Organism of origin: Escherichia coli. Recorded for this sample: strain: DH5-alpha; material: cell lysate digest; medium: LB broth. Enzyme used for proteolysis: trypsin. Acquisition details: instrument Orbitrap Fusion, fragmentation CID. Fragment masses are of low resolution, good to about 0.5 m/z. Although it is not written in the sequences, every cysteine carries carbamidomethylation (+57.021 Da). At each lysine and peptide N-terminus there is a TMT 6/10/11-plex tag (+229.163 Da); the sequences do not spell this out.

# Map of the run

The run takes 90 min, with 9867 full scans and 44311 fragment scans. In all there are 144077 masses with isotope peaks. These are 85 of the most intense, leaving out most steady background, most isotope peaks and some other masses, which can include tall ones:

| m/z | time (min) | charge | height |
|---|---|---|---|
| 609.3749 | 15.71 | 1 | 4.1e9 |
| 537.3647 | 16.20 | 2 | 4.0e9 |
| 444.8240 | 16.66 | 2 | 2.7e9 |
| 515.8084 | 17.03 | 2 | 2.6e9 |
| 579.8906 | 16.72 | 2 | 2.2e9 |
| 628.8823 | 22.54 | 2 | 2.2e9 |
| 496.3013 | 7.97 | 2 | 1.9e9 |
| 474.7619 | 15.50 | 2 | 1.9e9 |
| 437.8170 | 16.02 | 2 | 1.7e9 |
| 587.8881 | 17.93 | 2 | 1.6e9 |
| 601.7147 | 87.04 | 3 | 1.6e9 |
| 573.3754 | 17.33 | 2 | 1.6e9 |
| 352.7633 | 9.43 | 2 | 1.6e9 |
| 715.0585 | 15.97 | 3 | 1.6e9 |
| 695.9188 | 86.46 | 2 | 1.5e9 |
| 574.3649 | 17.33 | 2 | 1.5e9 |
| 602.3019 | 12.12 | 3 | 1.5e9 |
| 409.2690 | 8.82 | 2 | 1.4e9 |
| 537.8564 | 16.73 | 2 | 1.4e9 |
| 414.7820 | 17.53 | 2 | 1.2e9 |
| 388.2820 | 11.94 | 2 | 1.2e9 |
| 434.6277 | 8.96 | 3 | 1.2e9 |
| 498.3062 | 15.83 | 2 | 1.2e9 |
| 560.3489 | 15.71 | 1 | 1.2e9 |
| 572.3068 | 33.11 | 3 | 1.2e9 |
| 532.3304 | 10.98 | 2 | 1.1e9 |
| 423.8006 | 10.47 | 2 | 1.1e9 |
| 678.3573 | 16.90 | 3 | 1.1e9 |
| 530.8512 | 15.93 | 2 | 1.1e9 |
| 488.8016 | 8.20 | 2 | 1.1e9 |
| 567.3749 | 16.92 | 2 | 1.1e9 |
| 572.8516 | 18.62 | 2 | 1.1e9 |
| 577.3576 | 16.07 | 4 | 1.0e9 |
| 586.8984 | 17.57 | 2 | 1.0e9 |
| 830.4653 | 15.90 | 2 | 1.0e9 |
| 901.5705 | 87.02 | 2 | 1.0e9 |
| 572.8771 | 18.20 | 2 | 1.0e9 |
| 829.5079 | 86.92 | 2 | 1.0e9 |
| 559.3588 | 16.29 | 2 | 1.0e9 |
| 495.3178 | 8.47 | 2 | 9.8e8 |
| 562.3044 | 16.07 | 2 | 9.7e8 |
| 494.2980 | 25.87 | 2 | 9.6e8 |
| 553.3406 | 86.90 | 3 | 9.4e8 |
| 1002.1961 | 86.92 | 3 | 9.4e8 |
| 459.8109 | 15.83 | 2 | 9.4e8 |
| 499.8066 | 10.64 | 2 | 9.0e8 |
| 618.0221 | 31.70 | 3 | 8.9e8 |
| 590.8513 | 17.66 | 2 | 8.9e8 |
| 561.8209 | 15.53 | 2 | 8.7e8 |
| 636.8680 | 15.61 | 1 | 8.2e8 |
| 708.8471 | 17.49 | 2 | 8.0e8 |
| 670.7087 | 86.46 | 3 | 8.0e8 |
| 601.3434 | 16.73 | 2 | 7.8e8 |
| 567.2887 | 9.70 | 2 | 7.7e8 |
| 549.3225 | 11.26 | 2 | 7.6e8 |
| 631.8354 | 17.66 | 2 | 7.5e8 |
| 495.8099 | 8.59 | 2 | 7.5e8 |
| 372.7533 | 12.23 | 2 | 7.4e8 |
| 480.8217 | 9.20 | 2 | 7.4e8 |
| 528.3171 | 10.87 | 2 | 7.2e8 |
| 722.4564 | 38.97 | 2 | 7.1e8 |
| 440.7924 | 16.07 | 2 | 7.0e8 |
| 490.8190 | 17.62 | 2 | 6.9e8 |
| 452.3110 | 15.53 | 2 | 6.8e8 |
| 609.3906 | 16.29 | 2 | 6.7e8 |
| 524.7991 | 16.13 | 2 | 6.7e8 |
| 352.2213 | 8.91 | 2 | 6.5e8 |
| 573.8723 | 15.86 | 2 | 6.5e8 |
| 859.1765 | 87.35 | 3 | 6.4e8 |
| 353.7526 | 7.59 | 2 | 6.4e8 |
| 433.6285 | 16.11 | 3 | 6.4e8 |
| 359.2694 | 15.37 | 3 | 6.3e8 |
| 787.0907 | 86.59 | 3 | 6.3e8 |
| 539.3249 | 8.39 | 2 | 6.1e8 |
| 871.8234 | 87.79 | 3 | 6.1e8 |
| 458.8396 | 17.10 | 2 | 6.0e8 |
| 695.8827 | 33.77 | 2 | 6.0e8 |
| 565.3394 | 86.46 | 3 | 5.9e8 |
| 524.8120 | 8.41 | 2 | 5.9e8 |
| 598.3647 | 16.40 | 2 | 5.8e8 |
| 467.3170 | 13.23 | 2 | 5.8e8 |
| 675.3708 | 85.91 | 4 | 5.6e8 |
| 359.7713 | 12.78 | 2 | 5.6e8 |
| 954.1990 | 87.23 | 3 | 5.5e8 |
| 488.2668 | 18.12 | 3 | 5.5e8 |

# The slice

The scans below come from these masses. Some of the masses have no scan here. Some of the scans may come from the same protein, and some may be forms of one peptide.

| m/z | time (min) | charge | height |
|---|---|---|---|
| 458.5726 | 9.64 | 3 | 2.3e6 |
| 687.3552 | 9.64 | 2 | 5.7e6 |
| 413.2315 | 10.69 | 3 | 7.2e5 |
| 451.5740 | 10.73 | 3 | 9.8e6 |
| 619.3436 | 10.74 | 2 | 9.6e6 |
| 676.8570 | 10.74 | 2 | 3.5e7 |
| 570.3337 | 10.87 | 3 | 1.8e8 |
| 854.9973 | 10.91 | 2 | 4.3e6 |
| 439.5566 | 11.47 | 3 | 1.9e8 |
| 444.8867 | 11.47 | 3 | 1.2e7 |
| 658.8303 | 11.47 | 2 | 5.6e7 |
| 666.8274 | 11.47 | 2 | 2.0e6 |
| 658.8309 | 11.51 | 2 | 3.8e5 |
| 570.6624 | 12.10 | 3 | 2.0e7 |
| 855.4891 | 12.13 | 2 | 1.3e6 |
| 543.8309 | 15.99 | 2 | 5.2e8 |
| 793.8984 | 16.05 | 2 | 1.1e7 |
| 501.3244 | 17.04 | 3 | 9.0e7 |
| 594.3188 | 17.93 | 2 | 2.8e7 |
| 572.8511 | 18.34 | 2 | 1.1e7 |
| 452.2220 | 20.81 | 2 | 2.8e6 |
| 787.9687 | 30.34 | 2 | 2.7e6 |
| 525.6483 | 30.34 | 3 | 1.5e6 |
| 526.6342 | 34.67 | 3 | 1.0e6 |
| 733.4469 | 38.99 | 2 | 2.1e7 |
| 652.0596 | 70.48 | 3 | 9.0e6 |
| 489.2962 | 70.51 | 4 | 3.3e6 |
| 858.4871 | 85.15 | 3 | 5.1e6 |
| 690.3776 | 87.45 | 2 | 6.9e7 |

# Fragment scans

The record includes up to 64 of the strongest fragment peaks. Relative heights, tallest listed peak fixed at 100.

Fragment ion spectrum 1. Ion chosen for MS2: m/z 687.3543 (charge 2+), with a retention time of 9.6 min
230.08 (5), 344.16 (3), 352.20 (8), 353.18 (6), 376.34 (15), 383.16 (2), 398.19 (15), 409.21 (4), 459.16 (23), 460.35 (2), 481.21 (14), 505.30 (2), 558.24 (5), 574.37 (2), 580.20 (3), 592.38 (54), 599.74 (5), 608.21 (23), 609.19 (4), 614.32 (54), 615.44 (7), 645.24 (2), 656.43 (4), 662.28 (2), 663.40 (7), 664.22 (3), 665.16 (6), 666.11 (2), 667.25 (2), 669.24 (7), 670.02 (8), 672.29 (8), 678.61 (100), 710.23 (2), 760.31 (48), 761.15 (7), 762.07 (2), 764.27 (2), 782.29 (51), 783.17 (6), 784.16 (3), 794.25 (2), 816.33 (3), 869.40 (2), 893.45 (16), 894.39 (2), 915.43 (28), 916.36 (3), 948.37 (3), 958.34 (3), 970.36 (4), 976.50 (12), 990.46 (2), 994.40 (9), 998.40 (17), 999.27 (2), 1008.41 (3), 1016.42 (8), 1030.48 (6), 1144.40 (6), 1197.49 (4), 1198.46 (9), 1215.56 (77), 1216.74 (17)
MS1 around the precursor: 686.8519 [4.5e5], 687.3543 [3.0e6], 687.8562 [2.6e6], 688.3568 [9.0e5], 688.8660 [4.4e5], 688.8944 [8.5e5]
Sequence: NDVSDSEK, carrying a sodium ion in place of a proton (+21.982 Da) at an undetermined site
Est. probability: 90%
Matched peaks: y1 376.34, y2 505.30, y3 592.38, y5++ 398.19, y6 893.45, y7 1030.48, b1 344.16, b2 481.21, b3 580.20, b4 667.25, b5 782.29, b6 869.40, b7 998.40, y3-H2O 574.37, b5-H2O 764.27, precursor-H2O++ 678.61, b5 13C 783.17, y6 13C 894.39, b7 13C 999.27

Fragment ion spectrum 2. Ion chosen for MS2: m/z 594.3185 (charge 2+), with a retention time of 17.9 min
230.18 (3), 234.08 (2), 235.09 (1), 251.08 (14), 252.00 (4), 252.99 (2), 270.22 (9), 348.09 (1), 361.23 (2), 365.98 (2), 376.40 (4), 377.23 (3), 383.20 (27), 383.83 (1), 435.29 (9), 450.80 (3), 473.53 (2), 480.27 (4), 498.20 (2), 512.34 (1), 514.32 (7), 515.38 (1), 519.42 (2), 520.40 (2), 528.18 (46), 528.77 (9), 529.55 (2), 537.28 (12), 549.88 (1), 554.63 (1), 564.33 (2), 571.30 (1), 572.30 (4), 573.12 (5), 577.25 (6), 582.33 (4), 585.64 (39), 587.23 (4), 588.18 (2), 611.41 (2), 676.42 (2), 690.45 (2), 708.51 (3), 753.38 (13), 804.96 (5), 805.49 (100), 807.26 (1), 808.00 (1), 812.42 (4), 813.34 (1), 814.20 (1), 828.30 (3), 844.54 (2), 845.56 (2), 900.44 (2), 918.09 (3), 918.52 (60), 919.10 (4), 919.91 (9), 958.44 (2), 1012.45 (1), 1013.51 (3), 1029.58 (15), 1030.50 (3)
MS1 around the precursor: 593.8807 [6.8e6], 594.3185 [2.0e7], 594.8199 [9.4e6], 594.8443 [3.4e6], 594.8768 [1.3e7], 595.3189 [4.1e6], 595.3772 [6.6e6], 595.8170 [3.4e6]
Sequence: SYPLDIHN
Est. probability: 99%
Matched peaks: y2 270.22, y3 383.20, y6 708.51, b3 577.25, b5 805.49, b6 918.52, b7++ 528.18, precursor-H2O++ 585.64

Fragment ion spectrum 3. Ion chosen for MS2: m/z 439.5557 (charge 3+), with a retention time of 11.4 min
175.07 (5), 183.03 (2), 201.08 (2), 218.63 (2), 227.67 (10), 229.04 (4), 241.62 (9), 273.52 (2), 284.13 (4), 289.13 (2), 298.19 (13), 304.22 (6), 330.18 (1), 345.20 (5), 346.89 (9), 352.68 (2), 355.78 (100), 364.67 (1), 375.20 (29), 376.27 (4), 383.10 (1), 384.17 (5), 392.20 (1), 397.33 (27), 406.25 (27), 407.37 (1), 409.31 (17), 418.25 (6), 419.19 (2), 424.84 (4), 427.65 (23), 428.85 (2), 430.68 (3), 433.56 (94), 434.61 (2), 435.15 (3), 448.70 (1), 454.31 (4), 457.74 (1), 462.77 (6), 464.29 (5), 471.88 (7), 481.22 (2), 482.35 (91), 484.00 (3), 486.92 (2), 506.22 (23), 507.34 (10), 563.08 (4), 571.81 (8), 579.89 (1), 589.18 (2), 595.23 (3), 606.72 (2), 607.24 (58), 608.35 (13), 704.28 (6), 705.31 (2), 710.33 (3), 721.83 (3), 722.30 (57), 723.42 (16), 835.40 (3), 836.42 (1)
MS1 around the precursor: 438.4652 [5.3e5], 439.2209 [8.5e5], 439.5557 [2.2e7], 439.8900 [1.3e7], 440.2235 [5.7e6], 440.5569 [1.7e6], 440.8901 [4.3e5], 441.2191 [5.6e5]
Sequence: DHLDTMAER
Est. probability: 99%
Matched peaks: y1 175.07, y3 375.20, y4 506.22, y5 607.24, y6 722.30, y7 835.40, y7++ 418.25, y8++ 486.92, b1 345.20, b2 482.35, b2++ 241.62, b3 595.23, b3++ 298.19, b4 710.33, b4++ 355.78, b5++ 406.25, b6++ 471.88, b8++ 571.81, y6-H2O 704.28, y6-H2O++ 352.68, y7-H2O++ 409.31, b2-H2O 464.29, b4-H2O++ 346.89, b5-H2O++ 397.33, a2 454.31, precursor-H2O+++ 433.56, y3 13C 376.27, y5 13C 608.35, y6 13C 723.42, y7 13C 836.42

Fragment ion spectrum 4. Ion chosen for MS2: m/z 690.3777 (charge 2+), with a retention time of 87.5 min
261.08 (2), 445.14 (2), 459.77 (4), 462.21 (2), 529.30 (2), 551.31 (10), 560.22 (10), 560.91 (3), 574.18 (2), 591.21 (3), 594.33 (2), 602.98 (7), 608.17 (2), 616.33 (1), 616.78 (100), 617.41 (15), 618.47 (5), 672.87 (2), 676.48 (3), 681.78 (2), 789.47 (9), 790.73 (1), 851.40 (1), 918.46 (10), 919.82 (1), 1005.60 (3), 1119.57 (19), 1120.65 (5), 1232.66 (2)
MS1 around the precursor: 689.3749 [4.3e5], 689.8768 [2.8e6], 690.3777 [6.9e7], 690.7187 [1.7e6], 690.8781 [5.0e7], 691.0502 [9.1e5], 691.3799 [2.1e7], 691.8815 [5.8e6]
Sequence: LWFIESNIE
Est. probability: 99%
Matched peaks: y2 261.08, y4 462.21, y5 591.21, y7 851.40, b2 529.30, b3 676.48, b4 789.47, b5 918.46, b6 1005.60, b7 1119.57, b8 1232.66, y4-NH3 445.14, y5-NH3 574.18, b7 13C 1120.65

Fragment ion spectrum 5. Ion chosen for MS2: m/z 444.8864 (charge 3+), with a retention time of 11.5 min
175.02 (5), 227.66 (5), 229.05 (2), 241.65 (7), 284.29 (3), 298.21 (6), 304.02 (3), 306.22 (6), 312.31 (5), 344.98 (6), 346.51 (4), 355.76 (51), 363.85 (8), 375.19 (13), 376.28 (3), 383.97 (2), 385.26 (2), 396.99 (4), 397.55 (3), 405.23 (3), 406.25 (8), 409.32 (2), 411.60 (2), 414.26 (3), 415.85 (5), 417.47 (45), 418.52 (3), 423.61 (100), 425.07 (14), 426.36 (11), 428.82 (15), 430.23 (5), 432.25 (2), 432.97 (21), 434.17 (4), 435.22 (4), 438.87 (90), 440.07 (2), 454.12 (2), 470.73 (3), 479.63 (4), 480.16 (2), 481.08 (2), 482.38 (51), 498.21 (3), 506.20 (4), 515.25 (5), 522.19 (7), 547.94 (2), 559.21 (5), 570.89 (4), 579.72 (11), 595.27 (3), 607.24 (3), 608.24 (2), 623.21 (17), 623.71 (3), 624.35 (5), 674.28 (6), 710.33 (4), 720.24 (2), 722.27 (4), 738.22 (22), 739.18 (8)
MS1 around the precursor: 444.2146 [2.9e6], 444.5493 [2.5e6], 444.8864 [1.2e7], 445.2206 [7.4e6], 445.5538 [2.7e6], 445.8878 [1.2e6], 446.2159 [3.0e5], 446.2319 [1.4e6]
Relative to scan 3, the neutral mass is about 15.99 Da heavier. Recurring here: that scan's b2, b3, b4, b4++, y1 and y3. Moved by the same mass, divided by the ion's charge: scan 3's b6++ to 479.63, b8++ to 579.72, y4 to 522.19, y5 to 623.21, y6 to 738.22.
Sequence: DHLDTM[Oxidation]AER
Est. probability: 99%
Matched peaks: y1 175.02, y2 304.02, y3 375.19, y4 522.19, y5 623.21, y6 738.22, y7++ 426.36, b2 482.38, b3 595.27, b4 710.33, b4++ 355.76, b6++ 479.63, b7++ 515.25, b8++ 579.72, precursor-H2O+++ 438.87, y3 13C 376.28, y6 13C 739.18

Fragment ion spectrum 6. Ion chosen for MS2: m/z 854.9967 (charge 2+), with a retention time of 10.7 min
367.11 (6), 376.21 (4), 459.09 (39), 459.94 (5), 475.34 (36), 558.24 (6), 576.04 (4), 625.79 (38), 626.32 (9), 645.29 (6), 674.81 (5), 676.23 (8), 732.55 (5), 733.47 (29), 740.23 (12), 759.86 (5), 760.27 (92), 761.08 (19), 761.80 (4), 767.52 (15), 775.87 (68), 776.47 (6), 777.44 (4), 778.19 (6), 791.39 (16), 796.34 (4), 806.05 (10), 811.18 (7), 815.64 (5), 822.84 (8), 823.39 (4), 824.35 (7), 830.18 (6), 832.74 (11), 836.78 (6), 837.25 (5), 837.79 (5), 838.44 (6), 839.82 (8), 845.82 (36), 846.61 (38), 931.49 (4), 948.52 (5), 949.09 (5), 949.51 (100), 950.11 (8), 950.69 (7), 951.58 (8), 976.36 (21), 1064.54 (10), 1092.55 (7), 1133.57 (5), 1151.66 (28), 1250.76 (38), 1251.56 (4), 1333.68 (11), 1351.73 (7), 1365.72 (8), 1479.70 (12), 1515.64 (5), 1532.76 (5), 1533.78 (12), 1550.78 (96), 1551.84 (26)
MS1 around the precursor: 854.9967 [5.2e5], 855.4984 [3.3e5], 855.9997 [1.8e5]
Against scan 1, the neutral mass is about 335.28 Da heavier. Shared peaks include scan 1's y1. Moved by the same mass: scan 1's b7 to 1333.68 (b8 here), y7 to 1365.72 (y8 here).
Sequence: NDVSDSEKK
Est. probability: 99%
Matched peaks: y1 376.21, y2 733.47, y4 949.51, y4++ 475.34, y5 1064.54, y6 1151.66, y7 1250.76, y7++ 625.79, y8 1365.72, b2 459.09, b3 558.24, b4 645.29, b5 760.27, b7 976.36, b8 1333.68, y4-H2O 931.49, y6-H2O 1133.57, precursor-H2O++ 845.82, b2 13C 459.94, b5 13C 761.08

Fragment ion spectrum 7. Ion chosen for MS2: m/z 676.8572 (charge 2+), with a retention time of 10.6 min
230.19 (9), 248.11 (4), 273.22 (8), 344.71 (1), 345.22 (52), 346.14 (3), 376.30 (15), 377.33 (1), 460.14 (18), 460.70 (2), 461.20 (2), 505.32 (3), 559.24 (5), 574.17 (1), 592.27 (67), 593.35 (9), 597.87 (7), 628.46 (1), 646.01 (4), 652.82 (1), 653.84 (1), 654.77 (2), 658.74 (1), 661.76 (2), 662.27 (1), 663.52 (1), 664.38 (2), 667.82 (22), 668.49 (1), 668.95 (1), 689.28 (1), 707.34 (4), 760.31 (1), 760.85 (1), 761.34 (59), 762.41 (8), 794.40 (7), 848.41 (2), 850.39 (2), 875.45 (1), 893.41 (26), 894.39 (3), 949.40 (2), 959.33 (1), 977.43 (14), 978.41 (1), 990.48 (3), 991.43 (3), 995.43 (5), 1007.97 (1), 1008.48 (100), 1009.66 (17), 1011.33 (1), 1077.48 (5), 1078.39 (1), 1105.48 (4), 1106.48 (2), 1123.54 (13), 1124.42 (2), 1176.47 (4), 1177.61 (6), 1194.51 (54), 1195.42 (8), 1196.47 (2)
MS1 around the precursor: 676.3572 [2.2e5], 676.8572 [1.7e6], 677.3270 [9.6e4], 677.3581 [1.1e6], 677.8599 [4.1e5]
Compared with scan 1, this peptide measures about 20.99 Da lighter. Recurring here: scan 1's y1, y2, y3 and y6. Shifted by that mass: scan 1's b2 to 460.14, b3 to 559.24, b5 to 761.34, b6 to 848.41, b7 to 977.43.
Sequence: N[Deamidated]DVSDSEK
Est. probability: 99%
Matched peaks: y1 376.30, y2 505.32, y3 592.27, y4 707.34, y5 794.40, y6 893.41, y7 1008.48, b1 345.22, b2 460.14, b3 559.24, b5 761.34, b6 848.41, b7 977.43, y7-H2O 990.48, precursor-H2O++ 667.82, y1 13C 377.33, y3 13C 593.35, b5 13C 762.41, y6 13C 894.39, b7 13C 978.41, y7 13C 1009.66

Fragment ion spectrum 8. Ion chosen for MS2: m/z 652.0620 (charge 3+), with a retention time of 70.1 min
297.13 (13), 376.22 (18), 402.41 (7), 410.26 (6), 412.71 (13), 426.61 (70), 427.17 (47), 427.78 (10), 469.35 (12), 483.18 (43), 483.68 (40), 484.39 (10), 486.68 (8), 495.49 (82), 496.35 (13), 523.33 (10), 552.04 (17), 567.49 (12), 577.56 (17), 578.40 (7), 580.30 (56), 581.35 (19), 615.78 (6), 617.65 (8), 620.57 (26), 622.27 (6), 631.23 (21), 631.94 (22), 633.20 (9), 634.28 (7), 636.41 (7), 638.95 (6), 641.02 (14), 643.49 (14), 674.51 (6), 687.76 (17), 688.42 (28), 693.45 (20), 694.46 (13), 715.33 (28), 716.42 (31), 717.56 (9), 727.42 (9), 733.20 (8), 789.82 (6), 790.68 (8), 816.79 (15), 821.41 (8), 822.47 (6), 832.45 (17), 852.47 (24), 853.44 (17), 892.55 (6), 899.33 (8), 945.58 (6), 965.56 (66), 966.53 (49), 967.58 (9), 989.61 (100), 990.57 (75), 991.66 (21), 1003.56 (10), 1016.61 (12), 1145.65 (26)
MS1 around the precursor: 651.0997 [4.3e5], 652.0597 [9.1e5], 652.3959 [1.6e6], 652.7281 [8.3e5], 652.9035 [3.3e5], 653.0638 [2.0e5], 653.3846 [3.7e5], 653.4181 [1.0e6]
Sequence: GTVIDHIPAQIGFK
Est. probability: 99%
Matched peaks: y1 376.22, y2 523.33, y3 580.30, y4 693.45, y5 821.41, y6 892.55, y7 989.61, y7++ 495.49, y8++ 552.04, y9++ 620.57, b5 715.33, b6 852.47, b6++ 426.61, b7 965.56, b7++ 483.18, b9++ 567.49, b10++ 631.23, b11++ 687.76, b12++ 716.42, b13++ 789.82, b3-H2O 469.35, b10-H2O++ 622.27, y3 13C 581.35, b7 13C 966.53, y7 13C 990.57

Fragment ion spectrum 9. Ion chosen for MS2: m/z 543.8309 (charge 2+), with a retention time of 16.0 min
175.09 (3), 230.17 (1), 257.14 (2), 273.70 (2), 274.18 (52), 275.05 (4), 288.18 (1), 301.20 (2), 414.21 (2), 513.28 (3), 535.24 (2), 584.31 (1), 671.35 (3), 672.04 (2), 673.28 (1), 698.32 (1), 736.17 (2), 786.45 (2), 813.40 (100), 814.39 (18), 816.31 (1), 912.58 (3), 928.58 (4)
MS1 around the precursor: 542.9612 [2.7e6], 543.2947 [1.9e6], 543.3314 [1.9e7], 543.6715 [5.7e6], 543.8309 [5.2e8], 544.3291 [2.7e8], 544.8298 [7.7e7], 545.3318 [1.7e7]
Sequence: AIVANDVR
Est. probability: 99%
Matched peaks: y1 175.09, y2 274.18, y7 786.45, b2 414.21, b3 513.28, b4 584.31, b5 698.32, b6 813.40, b7 912.58, y2-NH3 257.14, b6 13C 814.39

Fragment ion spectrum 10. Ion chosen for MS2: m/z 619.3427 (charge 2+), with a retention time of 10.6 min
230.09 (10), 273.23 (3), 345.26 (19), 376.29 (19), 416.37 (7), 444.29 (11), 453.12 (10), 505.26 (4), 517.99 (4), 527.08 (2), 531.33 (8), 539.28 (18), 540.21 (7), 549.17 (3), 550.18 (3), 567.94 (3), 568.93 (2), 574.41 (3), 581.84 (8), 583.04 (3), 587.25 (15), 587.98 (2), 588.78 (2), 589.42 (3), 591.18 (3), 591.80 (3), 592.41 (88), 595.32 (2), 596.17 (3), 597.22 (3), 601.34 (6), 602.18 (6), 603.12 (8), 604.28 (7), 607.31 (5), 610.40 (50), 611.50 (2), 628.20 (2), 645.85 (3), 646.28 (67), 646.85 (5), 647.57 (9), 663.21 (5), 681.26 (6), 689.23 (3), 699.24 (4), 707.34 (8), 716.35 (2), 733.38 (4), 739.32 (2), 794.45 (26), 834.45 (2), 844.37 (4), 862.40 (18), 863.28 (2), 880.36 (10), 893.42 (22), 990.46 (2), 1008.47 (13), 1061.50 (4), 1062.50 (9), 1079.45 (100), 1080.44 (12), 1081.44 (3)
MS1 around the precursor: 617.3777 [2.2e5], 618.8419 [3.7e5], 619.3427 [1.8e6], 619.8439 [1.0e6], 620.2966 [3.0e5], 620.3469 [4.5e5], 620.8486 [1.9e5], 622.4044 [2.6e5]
Compared with scan 7, this peptide measures about 115.03 Da lighter. The two peak together, so the shorter may have broken off the longer in the ion source. Shared peaks include scan 7's y1, y2, y3, y4, y5 and y6. Shifted by that mass: scan 7's b2 to 345.26 (b1 here), b3 to 444.29 (b2 here), b5 to 646.28 (b4 here), b6 to 733.38 (b5 here), b7 to 862.40 (b6 here).
Sequence: DVSDSEK
Est. probability: 99%
Matched peaks: y1 376.29, y2 505.26, y3 592.41, y4 707.34, y5 794.45, y6 893.42, b1 345.26, b2 444.29, b3 531.33, b4 646.28, b5 733.38, b6 862.40, y3-H2O 574.41, b6-H2O 844.37, a2 416.37, a6 834.45, precursor-H2O++ 610.40, b6 13C 863.28

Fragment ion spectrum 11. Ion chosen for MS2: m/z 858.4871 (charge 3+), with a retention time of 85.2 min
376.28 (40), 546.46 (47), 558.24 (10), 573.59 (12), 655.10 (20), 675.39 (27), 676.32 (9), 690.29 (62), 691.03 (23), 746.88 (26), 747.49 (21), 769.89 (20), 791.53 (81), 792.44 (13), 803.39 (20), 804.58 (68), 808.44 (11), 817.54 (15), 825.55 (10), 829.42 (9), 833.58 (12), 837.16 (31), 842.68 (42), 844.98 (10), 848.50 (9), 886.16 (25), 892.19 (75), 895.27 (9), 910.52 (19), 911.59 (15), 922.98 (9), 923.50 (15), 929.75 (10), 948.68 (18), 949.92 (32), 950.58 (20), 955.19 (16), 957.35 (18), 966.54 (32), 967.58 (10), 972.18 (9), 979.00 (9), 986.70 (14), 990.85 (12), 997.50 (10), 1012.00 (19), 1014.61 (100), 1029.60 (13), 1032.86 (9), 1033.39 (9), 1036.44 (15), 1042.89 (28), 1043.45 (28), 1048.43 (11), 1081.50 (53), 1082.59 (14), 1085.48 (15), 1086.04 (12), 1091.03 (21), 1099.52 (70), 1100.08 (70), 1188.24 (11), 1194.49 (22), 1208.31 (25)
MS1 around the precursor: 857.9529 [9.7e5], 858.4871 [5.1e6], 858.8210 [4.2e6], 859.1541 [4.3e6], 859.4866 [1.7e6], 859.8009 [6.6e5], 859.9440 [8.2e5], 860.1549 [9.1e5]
Sequence: VLHVIPQEYAIDYQEGIK
Est. probability: 99%
Matched peaks: y1 376.28, y3 546.46, y4 675.39, y5 803.39, y6 966.54, y7 1081.50, y13++ 892.19, y14++ 948.68, b5 791.53, b8++ 573.59, b9++ 655.10, b10++ 690.29, b11++ 746.88, b12++ 804.58, b13++ 886.16, b14++ 949.92, b15++ 1014.61, b17++ 1100.08, y4 13C 676.32, b5 13C 792.44, y6 13C 967.58, y7 13C 1082.59

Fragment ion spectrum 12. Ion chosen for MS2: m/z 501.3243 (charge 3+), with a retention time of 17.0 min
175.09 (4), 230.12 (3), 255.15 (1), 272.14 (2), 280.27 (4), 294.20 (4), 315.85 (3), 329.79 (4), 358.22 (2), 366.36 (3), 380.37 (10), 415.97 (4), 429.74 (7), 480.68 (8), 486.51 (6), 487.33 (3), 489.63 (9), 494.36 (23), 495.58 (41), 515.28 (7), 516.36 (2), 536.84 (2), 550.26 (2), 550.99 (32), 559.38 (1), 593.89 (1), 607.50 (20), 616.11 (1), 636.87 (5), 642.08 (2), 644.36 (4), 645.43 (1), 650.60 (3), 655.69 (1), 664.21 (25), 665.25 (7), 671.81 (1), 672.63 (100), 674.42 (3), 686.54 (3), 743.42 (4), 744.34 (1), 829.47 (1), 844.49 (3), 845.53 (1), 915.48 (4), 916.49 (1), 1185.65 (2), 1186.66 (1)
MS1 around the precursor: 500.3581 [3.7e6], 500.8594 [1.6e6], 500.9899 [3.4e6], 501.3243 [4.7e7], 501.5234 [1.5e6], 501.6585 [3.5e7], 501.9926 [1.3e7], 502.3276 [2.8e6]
Sequence: KATVELLNR
Est. probability: 99%
Matched peaks: y1 175.09, y4 515.28, y5 644.36, y6 743.42, y7 844.49, y8 915.48, b1++ 294.20, b2++ 329.79, b3++ 380.37, b4++ 429.74, b5++ 494.36, b6++ 550.99, b7++ 607.50, b8++ 664.21, precursor-H2O+++ 495.58, y4 13C 516.36, y5 13C 645.43, y6 13C 744.34, y7 13C 845.53, y8 13C 916.49

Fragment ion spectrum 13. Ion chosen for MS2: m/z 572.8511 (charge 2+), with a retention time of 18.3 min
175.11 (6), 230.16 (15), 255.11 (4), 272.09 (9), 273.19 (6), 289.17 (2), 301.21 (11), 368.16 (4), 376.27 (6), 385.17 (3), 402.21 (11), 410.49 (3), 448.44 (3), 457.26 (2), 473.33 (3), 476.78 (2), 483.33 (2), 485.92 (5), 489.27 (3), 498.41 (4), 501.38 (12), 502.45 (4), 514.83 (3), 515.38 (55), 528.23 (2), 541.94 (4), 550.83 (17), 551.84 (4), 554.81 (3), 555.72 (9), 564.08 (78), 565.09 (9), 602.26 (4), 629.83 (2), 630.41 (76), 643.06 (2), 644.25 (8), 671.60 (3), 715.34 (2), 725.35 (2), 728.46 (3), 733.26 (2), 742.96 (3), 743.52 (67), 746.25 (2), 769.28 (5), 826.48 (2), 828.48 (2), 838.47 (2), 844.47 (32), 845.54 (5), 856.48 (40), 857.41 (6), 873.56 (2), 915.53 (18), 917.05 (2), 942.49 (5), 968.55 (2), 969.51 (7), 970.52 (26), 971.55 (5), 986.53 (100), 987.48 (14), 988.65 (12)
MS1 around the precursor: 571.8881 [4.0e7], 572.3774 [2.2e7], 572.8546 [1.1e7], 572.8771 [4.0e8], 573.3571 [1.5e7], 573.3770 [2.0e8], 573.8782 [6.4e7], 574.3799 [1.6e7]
Compared with scan 12, this peptide measures about 357.26 Da lighter. The peaks in common include scan 12's y1, y4, y5, y6 and y7.
Sequence: ATVELLNR
Est. probability: 99%
Matched peaks: y1 175.11, y2 289.17, y4 515.38, y5 644.25, y6 743.52, y7 844.47, b1 301.21, b3 501.38, b4 630.41, b6 856.48, b7 970.52, y2-NH3 272.09, y7-H2O 826.48, b3-H2O 483.33, b6-H2O 838.47, a3 473.33, a6 828.48, y3 or b2 402.21, precursor-H2O++ 564.08, b3 13C 502.45, y7 13C 845.54, b6 13C 857.41, b7 13C 971.55

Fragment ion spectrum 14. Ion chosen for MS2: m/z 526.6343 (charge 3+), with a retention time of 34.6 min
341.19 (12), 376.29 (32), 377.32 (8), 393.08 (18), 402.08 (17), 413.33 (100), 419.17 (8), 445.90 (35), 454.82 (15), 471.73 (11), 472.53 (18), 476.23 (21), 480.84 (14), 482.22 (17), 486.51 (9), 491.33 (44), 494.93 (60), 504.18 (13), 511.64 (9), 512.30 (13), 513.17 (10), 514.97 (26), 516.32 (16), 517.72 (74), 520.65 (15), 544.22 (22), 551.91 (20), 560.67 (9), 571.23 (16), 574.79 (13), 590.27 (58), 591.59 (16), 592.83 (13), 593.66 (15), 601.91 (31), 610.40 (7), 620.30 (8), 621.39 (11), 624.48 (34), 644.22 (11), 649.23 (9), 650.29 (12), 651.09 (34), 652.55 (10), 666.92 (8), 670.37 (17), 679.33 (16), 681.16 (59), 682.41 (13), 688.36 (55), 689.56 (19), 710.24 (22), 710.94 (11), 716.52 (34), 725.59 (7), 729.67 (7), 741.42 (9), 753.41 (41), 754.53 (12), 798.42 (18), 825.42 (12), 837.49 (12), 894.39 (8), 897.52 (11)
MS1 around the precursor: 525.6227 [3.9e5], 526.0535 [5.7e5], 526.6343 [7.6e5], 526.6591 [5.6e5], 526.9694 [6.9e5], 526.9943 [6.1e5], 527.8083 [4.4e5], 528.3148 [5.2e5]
Sequence: unassigned

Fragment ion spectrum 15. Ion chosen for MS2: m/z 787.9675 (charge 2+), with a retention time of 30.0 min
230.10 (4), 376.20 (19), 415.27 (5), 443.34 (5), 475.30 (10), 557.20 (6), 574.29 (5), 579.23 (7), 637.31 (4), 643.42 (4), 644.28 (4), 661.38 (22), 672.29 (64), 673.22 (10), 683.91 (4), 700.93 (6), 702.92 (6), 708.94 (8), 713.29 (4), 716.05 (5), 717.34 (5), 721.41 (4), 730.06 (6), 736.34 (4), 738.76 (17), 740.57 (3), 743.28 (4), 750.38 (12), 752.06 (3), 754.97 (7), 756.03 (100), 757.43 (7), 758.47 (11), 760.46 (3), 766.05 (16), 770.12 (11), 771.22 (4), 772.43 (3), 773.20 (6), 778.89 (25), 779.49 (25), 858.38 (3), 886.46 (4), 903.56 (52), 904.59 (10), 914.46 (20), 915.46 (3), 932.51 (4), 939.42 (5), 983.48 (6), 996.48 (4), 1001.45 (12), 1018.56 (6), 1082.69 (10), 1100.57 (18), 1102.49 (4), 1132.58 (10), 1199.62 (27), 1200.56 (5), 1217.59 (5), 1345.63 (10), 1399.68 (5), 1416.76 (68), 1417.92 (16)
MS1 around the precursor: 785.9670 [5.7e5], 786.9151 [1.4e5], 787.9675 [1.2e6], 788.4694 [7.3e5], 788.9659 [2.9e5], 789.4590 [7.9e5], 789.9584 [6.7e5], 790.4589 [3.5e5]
Sequence: GGVNDLESVVK
Est. probability: 99%
Matched peaks: y1 376.20, y2 475.30, y3 574.29, y4 661.38, y6 903.56, y7 1018.56, y8 1132.58, b4 557.20, b5 672.29, b7 914.46, b8 1001.45, b9 1100.57, b10 1199.62, y4-H2O 643.42, b8-H2O 983.48, a3 415.27, a6 757.43, precursor-H2O++ 778.89, b5 13C 673.22, y6 13C 904.59, b7 13C 915.46, b10 13C 1200.56

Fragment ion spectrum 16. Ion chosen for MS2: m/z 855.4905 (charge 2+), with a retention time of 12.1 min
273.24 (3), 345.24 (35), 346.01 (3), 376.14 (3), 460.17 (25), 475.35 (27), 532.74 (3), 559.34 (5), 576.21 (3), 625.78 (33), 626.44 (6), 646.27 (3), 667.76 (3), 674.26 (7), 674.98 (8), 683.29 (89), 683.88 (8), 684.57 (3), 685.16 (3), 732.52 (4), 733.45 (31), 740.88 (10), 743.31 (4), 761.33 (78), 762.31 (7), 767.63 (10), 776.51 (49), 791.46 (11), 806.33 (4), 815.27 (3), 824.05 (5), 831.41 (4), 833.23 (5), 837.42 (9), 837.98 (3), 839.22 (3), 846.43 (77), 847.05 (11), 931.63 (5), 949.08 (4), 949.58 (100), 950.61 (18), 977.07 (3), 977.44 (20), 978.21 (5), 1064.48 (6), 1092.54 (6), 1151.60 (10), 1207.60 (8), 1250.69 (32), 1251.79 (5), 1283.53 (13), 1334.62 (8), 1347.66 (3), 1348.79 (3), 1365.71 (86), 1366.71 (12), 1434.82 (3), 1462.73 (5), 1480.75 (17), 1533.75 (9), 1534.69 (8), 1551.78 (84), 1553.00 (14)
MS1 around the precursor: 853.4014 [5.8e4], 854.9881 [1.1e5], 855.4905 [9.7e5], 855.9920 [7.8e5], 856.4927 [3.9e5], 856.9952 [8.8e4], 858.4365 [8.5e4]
Relative to scan 6, the neutral mass is about 0.99 Da heavier. Shared peaks include scan 6's y2, y4, y4++, y5, y6, y7, y7++ and y8.
Sequence: N[Deamidated]DVSDSEKK
Est. probability: 99%
Matched peaks: y1 376.14, y2 733.45, y4 949.58, y4++ 475.35, y5 1064.48, y5++ 532.74, y6 1151.60, y6++ 576.21, y7 1250.69, y7++ 625.78, y8 1365.71, y8++ 683.29, b1 345.24, b2 460.17, b3 559.34, b4 646.27, b5 761.33, b7 977.44, b8 1334.62, b8++ 667.76, y4-H2O 931.63, y8-H2O 1347.66, b5-H2O 743.31, b6-NH3 831.41, precursor-H2O++ 846.43, b5 13C 762.31, y4 13C 950.61, y7 13C 1251.79, y8 13C 1366.71

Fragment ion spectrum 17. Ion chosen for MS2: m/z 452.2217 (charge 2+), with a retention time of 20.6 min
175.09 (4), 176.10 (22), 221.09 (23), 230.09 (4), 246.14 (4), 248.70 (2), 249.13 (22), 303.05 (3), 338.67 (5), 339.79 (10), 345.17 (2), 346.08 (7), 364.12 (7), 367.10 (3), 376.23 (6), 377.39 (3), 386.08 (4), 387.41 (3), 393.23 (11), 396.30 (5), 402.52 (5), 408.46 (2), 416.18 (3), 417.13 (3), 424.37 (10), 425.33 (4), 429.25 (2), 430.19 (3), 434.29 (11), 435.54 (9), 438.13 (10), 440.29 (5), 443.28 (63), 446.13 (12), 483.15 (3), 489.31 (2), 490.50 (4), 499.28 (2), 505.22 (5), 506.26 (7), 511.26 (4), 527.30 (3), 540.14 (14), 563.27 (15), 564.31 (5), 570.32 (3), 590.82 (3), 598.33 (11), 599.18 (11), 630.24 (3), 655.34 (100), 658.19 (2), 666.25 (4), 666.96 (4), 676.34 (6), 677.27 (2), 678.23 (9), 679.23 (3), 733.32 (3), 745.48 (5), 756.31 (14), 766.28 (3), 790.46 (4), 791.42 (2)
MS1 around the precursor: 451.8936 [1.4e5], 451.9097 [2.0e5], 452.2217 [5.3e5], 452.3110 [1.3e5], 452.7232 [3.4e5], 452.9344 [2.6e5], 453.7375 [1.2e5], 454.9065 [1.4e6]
Sequence: unknown

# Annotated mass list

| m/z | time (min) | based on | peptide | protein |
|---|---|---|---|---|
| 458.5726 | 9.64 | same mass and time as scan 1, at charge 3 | NDVSDSEK plus a sodium ion in place of a proton (+21.982 Da), site not determined | dps |
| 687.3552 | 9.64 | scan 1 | NDVSDSEK, carrying a sodium ion in place of a proton (+21.982 Da) at an undetermined site | dps |
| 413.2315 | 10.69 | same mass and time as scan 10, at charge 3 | DVSDSEK | dps |
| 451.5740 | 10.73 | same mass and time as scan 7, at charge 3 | N[Deamidated]DVSDSEK | dps |
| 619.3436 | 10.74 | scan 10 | DVSDSEK | dps |
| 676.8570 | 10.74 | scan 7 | N[Deamidated]DVSDSEK | dps |
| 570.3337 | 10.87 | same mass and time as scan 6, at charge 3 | NDVSDSEKK | dps |
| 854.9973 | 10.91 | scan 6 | NDVSDSEKK | dps |
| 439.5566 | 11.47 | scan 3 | DHLDTMAER | dps |
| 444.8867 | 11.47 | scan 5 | DHLDTM[Oxidation]AER | dps |
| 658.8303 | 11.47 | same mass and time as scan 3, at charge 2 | DHLDTMAER | dps |
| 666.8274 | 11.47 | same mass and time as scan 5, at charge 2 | DHLDTM[Oxidation]AER | dps |
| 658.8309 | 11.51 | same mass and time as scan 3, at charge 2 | DHLDTMAER | dps |
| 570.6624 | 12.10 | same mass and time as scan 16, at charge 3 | N[Deamidated]DVSDSEKK | dps |
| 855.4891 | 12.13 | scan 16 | N[Deamidated]DVSDSEKK | dps |
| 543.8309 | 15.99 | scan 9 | AIVANDVR | dps |
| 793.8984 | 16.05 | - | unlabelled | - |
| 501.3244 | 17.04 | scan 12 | KATVELLNR | dps |
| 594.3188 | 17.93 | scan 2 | SYPLDIHN | dps |
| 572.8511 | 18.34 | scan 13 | ATVELLNR | dps |
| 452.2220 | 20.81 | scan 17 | unlabelled | - |
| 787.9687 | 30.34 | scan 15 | GGVNDLESVVK | ftsA |
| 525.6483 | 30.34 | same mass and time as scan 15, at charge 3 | GGVNDLESVVK | ftsA |
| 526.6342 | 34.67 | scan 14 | unlabelled | - |
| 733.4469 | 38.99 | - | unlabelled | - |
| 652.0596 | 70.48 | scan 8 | GTVIDHIPAQIGFK | pyrI |
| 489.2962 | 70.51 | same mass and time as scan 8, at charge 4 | GTVIDHIPAQIGFK | pyrI |
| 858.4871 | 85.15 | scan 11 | VLHVIPQEYAIDYQEGIK | ftsA |
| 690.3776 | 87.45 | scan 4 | LWFIESNIE | dps |

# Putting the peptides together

- Scans 1, 2, 3, 4, 5, 6, 7, 9, 10, 12, 13 and 16: 9 peptides of DNA protection during starvation protein (dps, P0ABT3). These scans cover residues 19-35, 75-83, 106-113, 126-133 and 159-167 of its 167 residues.
- Scans 11 and 15: 2 peptides of Cell division protein FtsA (ftsA, P0ABH2). These scans cover residues 49-59 and 127-144 of its 420 residues.